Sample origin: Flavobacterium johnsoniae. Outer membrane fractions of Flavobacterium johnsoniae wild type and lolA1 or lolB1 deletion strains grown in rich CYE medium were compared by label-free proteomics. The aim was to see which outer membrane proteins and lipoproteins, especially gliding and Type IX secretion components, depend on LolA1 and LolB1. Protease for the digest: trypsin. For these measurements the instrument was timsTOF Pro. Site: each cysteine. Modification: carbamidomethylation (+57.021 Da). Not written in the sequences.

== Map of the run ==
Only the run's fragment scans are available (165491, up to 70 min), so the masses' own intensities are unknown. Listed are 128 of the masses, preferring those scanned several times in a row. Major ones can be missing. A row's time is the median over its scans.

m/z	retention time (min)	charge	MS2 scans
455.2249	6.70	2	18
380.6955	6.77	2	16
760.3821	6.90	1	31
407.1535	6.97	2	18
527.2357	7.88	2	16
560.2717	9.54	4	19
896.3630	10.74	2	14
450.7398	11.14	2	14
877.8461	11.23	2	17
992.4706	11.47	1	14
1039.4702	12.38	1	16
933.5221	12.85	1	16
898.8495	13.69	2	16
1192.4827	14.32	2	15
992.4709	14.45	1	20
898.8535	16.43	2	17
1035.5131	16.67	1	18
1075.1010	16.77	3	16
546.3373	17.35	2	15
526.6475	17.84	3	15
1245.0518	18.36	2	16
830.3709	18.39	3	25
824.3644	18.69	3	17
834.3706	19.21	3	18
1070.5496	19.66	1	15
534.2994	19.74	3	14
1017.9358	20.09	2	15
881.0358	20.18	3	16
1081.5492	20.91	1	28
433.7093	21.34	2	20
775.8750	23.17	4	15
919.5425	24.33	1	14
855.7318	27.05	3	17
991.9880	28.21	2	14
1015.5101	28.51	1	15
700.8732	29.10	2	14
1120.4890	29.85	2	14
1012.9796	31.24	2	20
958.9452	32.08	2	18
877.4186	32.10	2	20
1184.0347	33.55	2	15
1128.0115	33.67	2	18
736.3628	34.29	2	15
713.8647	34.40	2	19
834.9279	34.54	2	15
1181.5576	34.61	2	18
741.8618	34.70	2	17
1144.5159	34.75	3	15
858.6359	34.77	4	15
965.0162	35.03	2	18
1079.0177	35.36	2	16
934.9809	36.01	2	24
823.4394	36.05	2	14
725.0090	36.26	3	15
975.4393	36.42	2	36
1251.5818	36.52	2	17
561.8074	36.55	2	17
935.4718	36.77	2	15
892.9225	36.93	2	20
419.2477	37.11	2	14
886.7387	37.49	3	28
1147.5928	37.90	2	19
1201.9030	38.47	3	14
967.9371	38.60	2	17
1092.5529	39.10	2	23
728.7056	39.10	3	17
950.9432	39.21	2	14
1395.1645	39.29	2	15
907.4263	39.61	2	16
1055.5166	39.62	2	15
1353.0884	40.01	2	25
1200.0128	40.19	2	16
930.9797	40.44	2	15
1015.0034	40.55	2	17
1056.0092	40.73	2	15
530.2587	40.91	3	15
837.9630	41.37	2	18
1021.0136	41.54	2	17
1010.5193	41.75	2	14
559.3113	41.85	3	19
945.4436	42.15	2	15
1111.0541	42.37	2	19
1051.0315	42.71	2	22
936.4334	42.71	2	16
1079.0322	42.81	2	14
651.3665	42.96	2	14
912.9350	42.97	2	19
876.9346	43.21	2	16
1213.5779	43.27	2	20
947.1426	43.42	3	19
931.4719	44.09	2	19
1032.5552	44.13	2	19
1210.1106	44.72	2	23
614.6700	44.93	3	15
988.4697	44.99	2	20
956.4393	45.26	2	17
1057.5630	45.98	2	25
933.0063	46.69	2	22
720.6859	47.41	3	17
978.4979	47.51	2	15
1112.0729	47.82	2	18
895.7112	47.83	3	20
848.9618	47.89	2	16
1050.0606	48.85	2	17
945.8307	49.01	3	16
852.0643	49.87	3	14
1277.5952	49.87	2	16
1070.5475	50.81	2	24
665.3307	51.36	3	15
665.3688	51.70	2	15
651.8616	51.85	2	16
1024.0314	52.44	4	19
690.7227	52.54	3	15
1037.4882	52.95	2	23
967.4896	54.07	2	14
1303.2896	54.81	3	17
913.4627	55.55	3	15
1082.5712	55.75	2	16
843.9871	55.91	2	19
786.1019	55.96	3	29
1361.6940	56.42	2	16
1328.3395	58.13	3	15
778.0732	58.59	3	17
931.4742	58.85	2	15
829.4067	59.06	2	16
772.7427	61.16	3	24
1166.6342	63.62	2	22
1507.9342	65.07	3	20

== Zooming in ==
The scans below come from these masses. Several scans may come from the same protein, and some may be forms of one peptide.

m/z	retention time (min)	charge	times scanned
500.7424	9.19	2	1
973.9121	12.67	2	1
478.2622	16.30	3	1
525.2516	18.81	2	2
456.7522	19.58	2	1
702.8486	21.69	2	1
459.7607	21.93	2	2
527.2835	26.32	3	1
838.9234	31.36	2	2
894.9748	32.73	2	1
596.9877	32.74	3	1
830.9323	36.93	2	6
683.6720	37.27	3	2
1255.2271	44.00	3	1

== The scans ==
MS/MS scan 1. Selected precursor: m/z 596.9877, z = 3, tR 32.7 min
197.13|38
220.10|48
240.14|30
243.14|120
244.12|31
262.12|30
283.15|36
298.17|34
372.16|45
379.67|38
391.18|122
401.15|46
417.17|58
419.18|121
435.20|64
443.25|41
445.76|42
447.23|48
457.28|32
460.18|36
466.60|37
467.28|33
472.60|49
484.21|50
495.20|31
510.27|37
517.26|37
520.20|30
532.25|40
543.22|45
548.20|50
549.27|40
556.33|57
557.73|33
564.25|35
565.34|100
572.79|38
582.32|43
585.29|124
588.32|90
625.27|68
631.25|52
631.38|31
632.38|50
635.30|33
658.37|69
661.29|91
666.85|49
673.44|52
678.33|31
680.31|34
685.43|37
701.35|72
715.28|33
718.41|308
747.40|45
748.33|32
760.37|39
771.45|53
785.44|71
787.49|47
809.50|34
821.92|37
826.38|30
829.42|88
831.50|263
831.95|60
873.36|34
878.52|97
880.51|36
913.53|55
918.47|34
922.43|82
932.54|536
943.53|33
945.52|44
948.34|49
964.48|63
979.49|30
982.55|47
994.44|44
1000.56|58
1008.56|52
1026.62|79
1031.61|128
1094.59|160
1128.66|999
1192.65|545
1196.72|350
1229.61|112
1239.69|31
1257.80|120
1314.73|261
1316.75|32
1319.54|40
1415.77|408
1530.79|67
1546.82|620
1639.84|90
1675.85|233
Peak annotations: 631.38 = y5 | 718.41 = y6 | 831.50 = y7 | 932.54 = y8 | 1031.61 = y9 | 1128.66 = y10 | 1314.73 = y12 | 1415.77 = y13 | 472.60 = y13^3 | 1546.82 = y14 | 1675.85 = y15 | 243.14 = b2 | 532.25 = b5 | 661.29 = b6 | 821.92 = b15^2 | 1239.69 = y11-18 | 829.42 = y15-18^2 | 197.13 = internal PV | 298.17 = internal PVT
Candidate peptides:
#1 LEMTGEPVTISNIEKK 99%
Protein: Phage shock protein C, PspC (Fjoh_0196, A5FNI3)

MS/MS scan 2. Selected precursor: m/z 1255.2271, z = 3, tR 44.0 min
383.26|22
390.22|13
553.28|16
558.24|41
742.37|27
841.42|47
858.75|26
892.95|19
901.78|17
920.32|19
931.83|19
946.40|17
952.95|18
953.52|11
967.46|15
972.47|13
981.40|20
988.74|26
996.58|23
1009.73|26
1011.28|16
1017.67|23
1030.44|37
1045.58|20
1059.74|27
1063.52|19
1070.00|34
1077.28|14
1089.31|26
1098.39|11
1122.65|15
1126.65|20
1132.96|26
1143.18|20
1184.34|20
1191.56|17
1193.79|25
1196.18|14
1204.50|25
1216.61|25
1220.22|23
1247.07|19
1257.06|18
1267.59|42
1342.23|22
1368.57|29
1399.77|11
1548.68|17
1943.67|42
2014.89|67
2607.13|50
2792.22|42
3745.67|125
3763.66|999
Peak annotations: 390.22 = y3 | 553.28 = y4 | 2607.13 = y22 | 2792.22 = y24 | 558.24 = b5 | 742.37 = b7 | 841.42 = b8 | 972.47 = b9 | 3763.66 = precursor
Candidate peptides:
#1 DVDEVIAVMGQPEDYRIEDEESTSQSNSSYNTR 60%
#2 something unlisted 40%
Protein: Phage shock protein C, PspC (Fjoh_0196, A5FNI3), if the peptide is right

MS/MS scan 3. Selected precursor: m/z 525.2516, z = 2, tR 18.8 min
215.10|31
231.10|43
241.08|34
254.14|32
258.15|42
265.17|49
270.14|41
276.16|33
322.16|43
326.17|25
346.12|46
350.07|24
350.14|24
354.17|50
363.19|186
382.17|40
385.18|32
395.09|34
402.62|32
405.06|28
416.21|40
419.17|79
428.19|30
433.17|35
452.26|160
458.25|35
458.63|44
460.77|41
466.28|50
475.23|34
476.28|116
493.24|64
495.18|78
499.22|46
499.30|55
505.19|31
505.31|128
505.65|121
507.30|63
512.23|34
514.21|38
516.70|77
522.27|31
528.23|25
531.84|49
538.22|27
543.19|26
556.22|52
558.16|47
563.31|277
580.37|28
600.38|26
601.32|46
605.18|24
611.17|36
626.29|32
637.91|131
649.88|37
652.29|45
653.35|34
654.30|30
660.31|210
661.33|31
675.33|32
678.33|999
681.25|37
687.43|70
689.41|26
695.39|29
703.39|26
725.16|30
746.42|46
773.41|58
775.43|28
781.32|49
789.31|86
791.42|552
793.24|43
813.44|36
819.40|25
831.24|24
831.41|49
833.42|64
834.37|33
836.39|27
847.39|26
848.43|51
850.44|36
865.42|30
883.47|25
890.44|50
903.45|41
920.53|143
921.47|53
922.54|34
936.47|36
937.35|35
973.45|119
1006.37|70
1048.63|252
Peak annotations: 276.16 = y2 | 363.19 = y3 | 476.28 = y4 | 563.31 = y5 | 678.33 = y6 | 791.42 = y7 | 258.15 = y2-18 | 660.31 = y6-18 | 773.41 = y7-18 | 241.08 = b2-18 | 354.17 = b3-18 | 556.22 = b5-18 | 231.10 = a2
Candidate peptides:
#1 EEIDSLSEK 99%
Protein: Phage shock protein C, PspC (Fjoh_0196, A5FNI3)

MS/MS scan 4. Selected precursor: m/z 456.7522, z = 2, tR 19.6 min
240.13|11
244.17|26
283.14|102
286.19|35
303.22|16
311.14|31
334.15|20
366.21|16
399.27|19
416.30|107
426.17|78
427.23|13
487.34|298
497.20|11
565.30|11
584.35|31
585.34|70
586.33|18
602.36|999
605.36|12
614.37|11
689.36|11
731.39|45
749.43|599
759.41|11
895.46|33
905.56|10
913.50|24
Peak annotations: 416.30 = y3 | 487.34 = y4 | 244.17 = y4^2 | 602.36 = y5 | 749.43 = y6 | 311.14 = b2 | 426.17 = b3 | 497.20 = b4 | 286.19 = y2-17 | 399.27 = y3-17 | 584.35 = y5-18 | 585.34 = y5-17 | 366.21 = y6-18^2 | 283.14 = a2
Candidate peptides:
#1 YFDAIKR 99%
Protein: Phage shock protein C, PspC (Fjoh_0196, A5FNI3)

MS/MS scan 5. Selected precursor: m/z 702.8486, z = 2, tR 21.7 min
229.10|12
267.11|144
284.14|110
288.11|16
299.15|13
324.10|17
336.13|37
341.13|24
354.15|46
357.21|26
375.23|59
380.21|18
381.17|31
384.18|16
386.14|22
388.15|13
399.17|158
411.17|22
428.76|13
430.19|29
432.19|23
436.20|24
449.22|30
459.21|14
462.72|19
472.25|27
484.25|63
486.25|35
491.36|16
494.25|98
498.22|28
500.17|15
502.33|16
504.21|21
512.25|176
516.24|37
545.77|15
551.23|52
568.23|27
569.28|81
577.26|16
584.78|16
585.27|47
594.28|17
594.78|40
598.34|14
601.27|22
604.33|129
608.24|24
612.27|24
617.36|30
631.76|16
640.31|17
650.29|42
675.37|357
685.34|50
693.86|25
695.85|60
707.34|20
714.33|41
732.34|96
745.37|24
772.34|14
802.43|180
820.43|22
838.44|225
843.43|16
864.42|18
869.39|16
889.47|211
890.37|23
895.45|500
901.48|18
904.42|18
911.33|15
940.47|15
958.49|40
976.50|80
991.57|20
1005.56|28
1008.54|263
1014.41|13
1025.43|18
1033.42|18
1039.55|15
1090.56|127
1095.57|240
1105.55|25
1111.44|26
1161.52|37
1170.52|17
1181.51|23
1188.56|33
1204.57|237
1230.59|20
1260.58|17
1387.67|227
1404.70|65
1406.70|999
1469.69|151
Peak annotations: 502.33 = y4 | 617.36 = y5 | 802.43 = y7 | 889.47 = y8 | 976.50 = y9 | 1090.56 = y10 | 545.77 = y10^2 | 1204.57 = y11 | 516.24 = b5 | 958.49 = y9-18 | 594.28 = y11-17^2 | 585.27 = b6-18 | 1014.41 = b10-18 | 693.86 = precursor-18^2 | 1404.70 = precursor
Candidate peptides:
#1 SLNNSSGQDEIIK 99%
Protein: Phage shock protein C, PspC (Fjoh_0196, A5FNI3)

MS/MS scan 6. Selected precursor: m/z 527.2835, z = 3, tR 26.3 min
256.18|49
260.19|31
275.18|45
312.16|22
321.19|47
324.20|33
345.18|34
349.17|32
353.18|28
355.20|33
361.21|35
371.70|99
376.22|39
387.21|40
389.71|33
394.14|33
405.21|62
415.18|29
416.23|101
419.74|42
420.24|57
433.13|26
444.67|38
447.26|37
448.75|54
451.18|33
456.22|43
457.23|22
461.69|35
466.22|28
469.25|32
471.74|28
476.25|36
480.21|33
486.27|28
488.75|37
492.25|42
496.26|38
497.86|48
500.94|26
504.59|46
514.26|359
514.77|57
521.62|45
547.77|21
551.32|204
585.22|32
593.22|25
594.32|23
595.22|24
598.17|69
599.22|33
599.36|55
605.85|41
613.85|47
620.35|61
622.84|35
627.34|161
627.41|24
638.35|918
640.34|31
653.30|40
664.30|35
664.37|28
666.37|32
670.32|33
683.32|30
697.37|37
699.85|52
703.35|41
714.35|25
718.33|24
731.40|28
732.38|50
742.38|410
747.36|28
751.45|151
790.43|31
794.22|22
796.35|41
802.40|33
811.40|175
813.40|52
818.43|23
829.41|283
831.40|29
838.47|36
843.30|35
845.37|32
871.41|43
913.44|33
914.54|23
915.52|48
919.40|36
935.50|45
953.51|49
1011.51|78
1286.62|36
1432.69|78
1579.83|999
Peak annotations: 551.32 = y4 | 638.35 = y5 | 751.45 = y6 | 376.22 = y6^2 | 838.47 = y7 | 419.74 = y7^2 | 256.18 = b2 | 514.26 = b4 | 627.34 = b5 | 742.38 = b6 | 371.70 = b6^2 | 829.41 = b7 | 471.74 = b8^2 | 620.35 = y5-18 | 732.38 = y12-17^2 | 496.26 = b4-18 | 811.40 = b7-18 | 1011.51 = b9-18 | 521.62 = precursor-17^3 | 1579.83 = precursor | 387.21 = internal EKF-18 | 405.21 = internal EKF | 492.25 = internal SEKF
Candidate peptides:
#1 VREEIDSLSEKFK 99%
Protein: Phage shock protein C, PspC (Fjoh_0196, A5FNI3)

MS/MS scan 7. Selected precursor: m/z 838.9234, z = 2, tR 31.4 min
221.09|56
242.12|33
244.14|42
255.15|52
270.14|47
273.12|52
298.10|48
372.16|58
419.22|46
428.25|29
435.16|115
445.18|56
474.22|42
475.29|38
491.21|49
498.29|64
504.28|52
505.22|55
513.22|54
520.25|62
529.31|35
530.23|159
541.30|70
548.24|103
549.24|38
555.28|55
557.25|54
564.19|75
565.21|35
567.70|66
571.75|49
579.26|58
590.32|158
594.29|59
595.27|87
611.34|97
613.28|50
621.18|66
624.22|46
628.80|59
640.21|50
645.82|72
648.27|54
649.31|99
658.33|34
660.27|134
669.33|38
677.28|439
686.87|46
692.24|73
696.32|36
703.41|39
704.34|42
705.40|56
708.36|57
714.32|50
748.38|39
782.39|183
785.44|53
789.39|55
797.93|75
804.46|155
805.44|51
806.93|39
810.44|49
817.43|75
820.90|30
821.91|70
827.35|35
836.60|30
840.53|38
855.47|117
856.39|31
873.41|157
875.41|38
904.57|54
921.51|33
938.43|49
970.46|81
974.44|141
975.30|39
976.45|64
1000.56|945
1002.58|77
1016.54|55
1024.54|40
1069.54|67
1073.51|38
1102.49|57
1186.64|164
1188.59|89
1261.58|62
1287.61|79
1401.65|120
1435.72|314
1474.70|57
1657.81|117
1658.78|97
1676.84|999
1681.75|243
Peak annotations: 590.32 = y5 | 703.41 = y6 | 804.46 = y7 | 1000.56 = y9 | 1186.64 = y11 | 782.39 = y14^2 | 491.21 = b4 | 548.24 = b5 | 677.28 = b6 | 873.41 = b8 | 974.44 = b9 | 372.16 = b3-18 | 530.23 = b5-18 | 613.28 = b6-64 | 1069.54 = b10-18 | 520.25 = a5 | 806.93 = precursor-64^2 | 1676.84 = precursor | 435.16 = internal EM[+15.9949]TG | 498.29 = internal PVTIS
Candidate peptides:
#1 LEM[+15.9949]TGEPVTISNIEK 99%
Protein: Phage shock protein C, PspC (Fjoh_0196, A5FNI3)

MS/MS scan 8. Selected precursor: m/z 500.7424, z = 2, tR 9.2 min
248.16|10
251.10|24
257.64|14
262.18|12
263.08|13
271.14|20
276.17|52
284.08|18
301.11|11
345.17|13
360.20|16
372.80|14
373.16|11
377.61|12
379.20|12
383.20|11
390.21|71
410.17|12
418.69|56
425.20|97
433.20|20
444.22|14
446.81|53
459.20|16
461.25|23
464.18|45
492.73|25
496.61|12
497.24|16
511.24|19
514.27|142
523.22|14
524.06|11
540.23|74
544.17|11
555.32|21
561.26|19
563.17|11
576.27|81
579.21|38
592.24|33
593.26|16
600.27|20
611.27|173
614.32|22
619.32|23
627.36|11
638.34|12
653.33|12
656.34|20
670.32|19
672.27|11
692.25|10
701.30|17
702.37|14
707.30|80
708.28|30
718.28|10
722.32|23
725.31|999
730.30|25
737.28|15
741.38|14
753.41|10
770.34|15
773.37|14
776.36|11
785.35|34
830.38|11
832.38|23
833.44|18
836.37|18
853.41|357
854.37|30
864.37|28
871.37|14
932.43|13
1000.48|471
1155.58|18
Peak annotations: 425.20 = y3 | 540.23 = y4 | 611.27 = y5 | 725.31 = y6 | 853.41 = y7 | 276.17 = b2 | 390.21 = b3 | 461.25 = b4 | 576.27 = b5 | 854.37 = b7 | 593.26 = y5-18 | 707.30 = y6-18 | 708.28 = y6-17 | 418.69 = y7-17^2 | 444.22 = b4-17 | 722.32 = b6-17 | 836.37 = b7-18 | 1000.48 = precursor | 301.11 = internal NAD | 464.18 = internal NADY
Candidate peptides:
#1 FKNADYDK 99%
Protein: Phage shock protein C, PspC (Fjoh_0196, A5FNI3)

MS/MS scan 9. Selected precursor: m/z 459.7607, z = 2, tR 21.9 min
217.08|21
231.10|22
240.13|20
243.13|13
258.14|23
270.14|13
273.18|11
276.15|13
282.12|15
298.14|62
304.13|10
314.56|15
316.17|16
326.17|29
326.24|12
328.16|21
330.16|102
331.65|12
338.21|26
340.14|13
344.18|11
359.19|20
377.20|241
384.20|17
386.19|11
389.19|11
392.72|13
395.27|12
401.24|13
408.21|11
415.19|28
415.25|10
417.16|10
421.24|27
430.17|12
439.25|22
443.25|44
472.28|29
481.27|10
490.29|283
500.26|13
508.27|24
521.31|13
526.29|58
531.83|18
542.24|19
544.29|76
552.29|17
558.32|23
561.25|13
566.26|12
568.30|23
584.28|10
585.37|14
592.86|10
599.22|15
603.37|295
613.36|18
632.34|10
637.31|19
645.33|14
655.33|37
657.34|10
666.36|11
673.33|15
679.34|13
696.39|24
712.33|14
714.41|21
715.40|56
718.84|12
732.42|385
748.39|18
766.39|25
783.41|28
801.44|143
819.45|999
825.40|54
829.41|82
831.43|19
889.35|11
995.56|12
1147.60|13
Peak annotations: 276.15 = y2 | 377.20 = y3 | 490.29 = y4 | 603.37 = y5 | 732.42 = y6 | 819.45 = y7 | 258.14 = y2-18 | 359.19 = y3-18 | 472.28 = y4-18 | 585.37 = y5-18 | 714.41 = y6-18 | 715.40 = y6-17 | 801.44 = y7-18 | 298.14 = b3-18 | 231.10 = internal TE | 243.13 = internal EL | 330.16 = internal SEL
Candidate peptides:
#1 VSELLTEK 99%
Protein: Phage shock protein C, PspC (Fjoh_0196, A5FNI3)

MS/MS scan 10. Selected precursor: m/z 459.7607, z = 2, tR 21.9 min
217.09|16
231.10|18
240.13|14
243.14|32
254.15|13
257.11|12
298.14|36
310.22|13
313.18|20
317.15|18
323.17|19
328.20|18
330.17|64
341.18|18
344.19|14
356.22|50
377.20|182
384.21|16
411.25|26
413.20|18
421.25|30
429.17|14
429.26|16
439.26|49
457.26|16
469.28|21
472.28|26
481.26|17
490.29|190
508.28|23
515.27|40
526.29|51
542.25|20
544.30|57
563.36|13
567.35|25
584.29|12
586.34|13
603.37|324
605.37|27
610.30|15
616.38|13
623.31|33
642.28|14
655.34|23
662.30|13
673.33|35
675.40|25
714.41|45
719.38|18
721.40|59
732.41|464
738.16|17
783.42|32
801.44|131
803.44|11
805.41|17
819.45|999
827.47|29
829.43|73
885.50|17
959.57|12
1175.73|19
Same precursor as scan 9 and at about the same time. The peaks in common include that scan's y3, y4, y5, y6 and y7.
Peak annotations: 377.20 = y3 | 490.29 = y4 | 603.37 = y5 | 732.41 = y6 | 819.45 = y7 | 472.28 = y4-18 | 586.34 = y5-17 | 714.41 = y6-18 | 801.44 = y7-18 | 298.14 = b3-18 | 231.10 = internal TE | 330.17 = internal SEL | 356.22 = internal ELL
Candidate peptides:
#1 VSELLTEK 99%
Protein: Phage shock protein C, PspC (Fjoh_0196, A5FNI3)

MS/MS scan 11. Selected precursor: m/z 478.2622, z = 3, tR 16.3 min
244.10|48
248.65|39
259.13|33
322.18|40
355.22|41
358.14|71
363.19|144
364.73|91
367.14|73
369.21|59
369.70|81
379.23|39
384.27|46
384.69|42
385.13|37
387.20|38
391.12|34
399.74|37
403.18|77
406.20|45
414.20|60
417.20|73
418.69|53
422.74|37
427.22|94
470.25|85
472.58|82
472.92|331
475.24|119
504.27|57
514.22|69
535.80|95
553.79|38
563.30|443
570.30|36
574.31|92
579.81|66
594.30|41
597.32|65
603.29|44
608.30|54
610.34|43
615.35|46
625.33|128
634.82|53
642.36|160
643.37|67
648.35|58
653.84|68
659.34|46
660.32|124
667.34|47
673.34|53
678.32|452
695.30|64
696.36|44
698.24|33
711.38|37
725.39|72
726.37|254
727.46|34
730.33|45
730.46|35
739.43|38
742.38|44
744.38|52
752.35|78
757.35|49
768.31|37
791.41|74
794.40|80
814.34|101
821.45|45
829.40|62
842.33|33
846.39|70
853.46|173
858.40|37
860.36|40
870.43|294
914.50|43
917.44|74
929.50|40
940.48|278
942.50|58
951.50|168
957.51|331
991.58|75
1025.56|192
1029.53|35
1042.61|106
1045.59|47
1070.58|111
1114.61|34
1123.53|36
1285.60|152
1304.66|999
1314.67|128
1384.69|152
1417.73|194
Compared with scan 3, this peptide measures about 383.28 Da heavier. The peaks in common include that scan's y3, y5, y6 and y7.
Peak annotations: 363.19 = y3 | 563.30 = y5 | 678.32 = y6 | 791.41 = y7 | 603.29 = y10^2 | 1304.66 = y11 | 384.27 = b3 | 642.36 = b5 | 957.51 = b8 | 1070.58 = b9 | 535.80 = b9^2 | 259.13 = y2-17 | 660.32 = y6-18 | 387.20 = y7-18^2 | 594.30 = y10-18^2 | 248.65 = b4-17^2 | 625.33 = b5-17 | 369.21 = b6-18^2 | 427.22 = b7-17^2 | 940.48 = b8-17 | 470.25 = b8-18^2 | 570.30 = b10-18^2 | 634.82 = b11-18^2 | 929.50 = a8 | 472.58 = precursor-17^3 | 403.18 = internal DSLS | 417.20 = internal SLSE
Candidate peptides:
#1 KVREEIDSLSEK 99%
Protein: Phage shock protein C, PspC (Fjoh_0196, A5FNI3)

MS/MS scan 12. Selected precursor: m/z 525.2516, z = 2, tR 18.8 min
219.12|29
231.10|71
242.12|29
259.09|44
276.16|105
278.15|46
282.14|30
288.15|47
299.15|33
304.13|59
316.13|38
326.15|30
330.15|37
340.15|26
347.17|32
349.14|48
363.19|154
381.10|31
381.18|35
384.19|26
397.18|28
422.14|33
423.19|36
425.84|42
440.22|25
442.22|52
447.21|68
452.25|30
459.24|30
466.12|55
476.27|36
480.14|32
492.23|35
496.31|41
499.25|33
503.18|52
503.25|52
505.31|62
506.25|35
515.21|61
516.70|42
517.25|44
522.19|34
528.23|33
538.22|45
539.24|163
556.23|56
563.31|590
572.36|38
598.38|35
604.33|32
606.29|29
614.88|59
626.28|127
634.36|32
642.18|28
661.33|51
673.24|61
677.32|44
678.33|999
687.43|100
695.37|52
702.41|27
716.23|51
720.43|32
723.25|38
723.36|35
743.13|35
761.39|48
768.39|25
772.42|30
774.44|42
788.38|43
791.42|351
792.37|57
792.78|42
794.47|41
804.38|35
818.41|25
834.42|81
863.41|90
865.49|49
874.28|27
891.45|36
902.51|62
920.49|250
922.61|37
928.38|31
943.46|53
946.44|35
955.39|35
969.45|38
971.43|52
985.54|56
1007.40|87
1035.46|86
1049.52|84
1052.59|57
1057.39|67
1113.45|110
Same precursor as scan 3 and at about the same time. Recurring here: scan 3's y2, y3, y4, y5, y6 and y7.
Peak annotations: 276.16 = y2 | 363.19 = y3 | 476.27 = y4 | 563.31 = y5 | 678.33 = y6 | 791.42 = y7 | 259.09 = b2 | 556.23 = b5-18 | 231.10 = a2 | 288.15 = internal SLS
Candidate peptides:
#1 EEIDSLSEK 99%
Protein: Phage shock protein C, PspC (Fjoh_0196, A5FNI3)

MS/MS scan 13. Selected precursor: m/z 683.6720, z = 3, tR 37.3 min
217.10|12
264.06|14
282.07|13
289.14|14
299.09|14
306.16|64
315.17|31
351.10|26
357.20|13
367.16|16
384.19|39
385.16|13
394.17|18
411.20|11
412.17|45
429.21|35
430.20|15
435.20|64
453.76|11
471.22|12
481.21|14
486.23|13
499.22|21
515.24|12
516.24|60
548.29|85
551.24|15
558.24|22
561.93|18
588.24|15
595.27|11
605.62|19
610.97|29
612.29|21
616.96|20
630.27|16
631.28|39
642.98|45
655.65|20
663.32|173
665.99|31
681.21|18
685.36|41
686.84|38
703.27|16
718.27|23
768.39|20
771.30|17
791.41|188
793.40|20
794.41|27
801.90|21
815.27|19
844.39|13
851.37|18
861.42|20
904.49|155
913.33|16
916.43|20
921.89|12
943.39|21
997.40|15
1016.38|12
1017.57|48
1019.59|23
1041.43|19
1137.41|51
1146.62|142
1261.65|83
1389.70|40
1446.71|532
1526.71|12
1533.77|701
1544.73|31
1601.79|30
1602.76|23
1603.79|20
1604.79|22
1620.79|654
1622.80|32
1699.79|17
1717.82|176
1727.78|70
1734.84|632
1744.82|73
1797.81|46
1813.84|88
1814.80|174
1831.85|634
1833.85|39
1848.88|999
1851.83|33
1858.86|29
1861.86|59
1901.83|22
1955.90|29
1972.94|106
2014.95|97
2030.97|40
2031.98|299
Relative to scan 5, this peptide measures about 644.31 Da heavier. The peaks in common include that scan's b5. Shifted by that mass: scan 5's y4 to 1146.62 (y9 here), y5 to 1261.65 (y10 here), y7 to 1446.71 (y12 here), y8 to 1533.77 (y13 here), y9 to 1620.79 (y14 here).
Peak annotations: 306.16 = y2 | 435.20 = y3 | 548.29 = y4 | 663.32 = y5 | 791.41 = y6 | 904.49 = y7 | 1017.57 = y8 | 1146.62 = y9 | 1261.65 = y10 | 1389.70 = y11 | 1446.71 = y12 | 1533.77 = y13 | 1620.79 = y14 | 1734.84 = y15 | 1848.88 = y16 | 616.96 = y16^3 | 315.17 = b3 | 429.21 = b4 | 516.24 = b5 | 686.84 = y11-17^2 | 801.90 = y14-18^2 | 1717.82 = y15-17 | 1831.85 = y16-17 | 916.43 = y16-17^2 | 411.20 = b4-18 | 499.22 = b5-17
Candidate peptides:
#1 SLNNSSGQDEIIKDIEMR 99%
Protein: Phage shock protein C, PspC (Fjoh_0196, A5FNI3)

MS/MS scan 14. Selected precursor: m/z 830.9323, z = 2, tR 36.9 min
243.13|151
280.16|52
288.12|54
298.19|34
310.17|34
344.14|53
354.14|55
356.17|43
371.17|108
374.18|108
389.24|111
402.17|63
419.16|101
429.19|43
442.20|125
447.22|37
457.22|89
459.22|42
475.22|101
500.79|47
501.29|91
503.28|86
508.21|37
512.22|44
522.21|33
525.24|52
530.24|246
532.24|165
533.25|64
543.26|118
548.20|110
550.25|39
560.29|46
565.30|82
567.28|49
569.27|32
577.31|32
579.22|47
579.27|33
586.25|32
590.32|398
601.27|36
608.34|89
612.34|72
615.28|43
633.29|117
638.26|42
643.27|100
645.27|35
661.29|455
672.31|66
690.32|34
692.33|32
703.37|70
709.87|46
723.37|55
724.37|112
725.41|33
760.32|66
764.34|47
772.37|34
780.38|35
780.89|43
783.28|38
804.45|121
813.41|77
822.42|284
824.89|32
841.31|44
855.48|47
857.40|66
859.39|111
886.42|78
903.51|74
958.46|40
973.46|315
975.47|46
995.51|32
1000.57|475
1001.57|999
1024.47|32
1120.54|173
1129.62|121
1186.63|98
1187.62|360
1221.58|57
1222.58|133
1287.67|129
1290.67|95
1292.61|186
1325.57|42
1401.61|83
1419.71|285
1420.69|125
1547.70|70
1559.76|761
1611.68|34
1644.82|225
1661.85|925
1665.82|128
Against scan 7, this peptide measures about 15.98 Da lighter. Recurring here: scan 7's y5, y7, y9 and y11. Moved by the same mass: scan 7's b4 to 475.22, b6 to 661.29, b9 to 958.46.
Peak annotations: 389.24 = y3 | 503.28 = y4 | 590.32 = y5 | 804.45 = y7 | 903.51 = y8 | 1000.57 = y9 | 500.79 = y9^2 | 1129.62 = y10 | 565.30 = y10^2 | 1186.63 = y11 | 1287.67 = y12 | 709.87 = y13^2 | 374.18 = b3 | 475.22 = b4 | 532.24 = b5 | 661.29 = b6 | 857.40 = b8 | 958.46 = b9 | 356.17 = b3-18 | 457.22 = b4-18 | 643.27 = b6-18 | 633.29 = a6 | 822.42 = precursor-17^2 | 612.34 = internal PVTISN
Candidate peptides:
#1 LEMTGEPVTISNIEK 99%
Protein: Phage shock protein C, PspC (Fjoh_0196, A5FNI3)

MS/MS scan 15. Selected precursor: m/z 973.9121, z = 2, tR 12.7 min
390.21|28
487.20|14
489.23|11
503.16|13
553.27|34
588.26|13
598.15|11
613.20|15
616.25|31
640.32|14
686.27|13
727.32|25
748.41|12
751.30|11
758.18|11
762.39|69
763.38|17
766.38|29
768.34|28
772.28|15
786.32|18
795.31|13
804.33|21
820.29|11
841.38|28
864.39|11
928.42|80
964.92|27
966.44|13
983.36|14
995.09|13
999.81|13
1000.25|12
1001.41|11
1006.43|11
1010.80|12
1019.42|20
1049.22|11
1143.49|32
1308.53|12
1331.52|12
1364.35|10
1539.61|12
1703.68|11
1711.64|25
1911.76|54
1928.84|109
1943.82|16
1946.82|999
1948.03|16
Peak annotations: 390.21 = y3 | 553.27 = y4 | 841.38 = y7 | 928.42 = y8 | 1143.49 = y10 | 487.20 = b4 | 616.25 = b5 | 804.33 = b7 | 1019.42 = b9 | 786.32 = b7-18 | 1001.41 = b9-18 | 1539.61 = b14-18 | 1946.82 = precursor
Candidate peptides:
#1 IEDEESTSQSNSSYNTR 90%
Protein: Phage shock protein C, PspC (Fjoh_0196, A5FNI3)

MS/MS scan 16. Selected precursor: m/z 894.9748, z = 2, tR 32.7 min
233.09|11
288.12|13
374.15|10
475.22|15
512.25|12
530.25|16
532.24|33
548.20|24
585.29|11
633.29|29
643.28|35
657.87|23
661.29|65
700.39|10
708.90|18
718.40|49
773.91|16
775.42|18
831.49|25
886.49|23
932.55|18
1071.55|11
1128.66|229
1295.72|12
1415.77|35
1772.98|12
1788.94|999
The same neutral mass as scan 1, in a different charge state and at about the same time. Shared peaks include that scan's b6, y6, y7, y8, y10 and y13.
Peak annotations: 718.40 = y6 | 831.49 = y7 | 932.55 = y8 | 1128.66 = y10 | 657.87 = y12^2 | 1415.77 = y13 | 773.91 = y14^2 | 475.22 = b4 | 532.24 = b5 | 661.29 = b6 | 1071.55 = b10 | 700.39 = y6-18 | 643.28 = b6-18 | 633.29 = a6 | 1788.94 = precursor | 288.12 = internal TGE
Candidate peptides:
#1 LEMTGEPVTISNIEKK 99%
Protein: Phage shock protein C, PspC (Fjoh_0196, A5FNI3)

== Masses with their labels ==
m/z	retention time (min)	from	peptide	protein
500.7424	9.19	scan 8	FKNADYDK	Phage shock protein C, PspC (A5FNI3)
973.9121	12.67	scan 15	IEDEESTSQSNSSYNTR	Phage shock protein C, PspC (A5FNI3)
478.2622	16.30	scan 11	KVREEIDSLSEK	Phage shock protein C, PspC (A5FNI3)
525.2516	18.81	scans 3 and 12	EEIDSLSEK	Phage shock protein C, PspC (A5FNI3)
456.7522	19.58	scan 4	YFDAIKR	Phage shock protein C, PspC (A5FNI3)
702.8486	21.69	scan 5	SLNNSSGQDEIIK	Phage shock protein C, PspC (A5FNI3)
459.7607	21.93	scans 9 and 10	VSELLTEK	Phage shock protein C, PspC (A5FNI3)
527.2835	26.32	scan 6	VREEIDSLSEKFK	Phage shock protein C, PspC (A5FNI3)
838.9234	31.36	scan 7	LEM[+15.9949]TGEPVTISNIEK	Phage shock protein C, PspC (A5FNI3)
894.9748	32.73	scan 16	LEMTGEPVTISNIEKK	Phage shock protein C, PspC (A5FNI3)
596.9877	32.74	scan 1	LEMTGEPVTISNIEKK	Phage shock protein C, PspC (A5FNI3)
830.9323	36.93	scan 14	LEMTGEPVTISNIEK	Phage shock protein C, PspC (A5FNI3)
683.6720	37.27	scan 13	SLNNSSGQDEIIKDIEMR	Phage shock protein C, PspC (A5FNI3)
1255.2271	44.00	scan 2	DVDEVIAVMGQPEDYRIEDEESTSQSNSSYNTR (uncertain)	Phage shock protein C, PspC (A5FNI3), if the peptide is right

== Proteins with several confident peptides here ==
- Scans 1, 3, 4, 5, 6, 7, 8, 9, 10, 11, 12, 13, 14, 15 and 16: 11 peptides of Phage shock protein C, PspC (Fjoh_0196, A5FNI3). These scans cover residues 27-59, 87-103 and 171-205 of its 578 residues. Scan 2 may belong here too.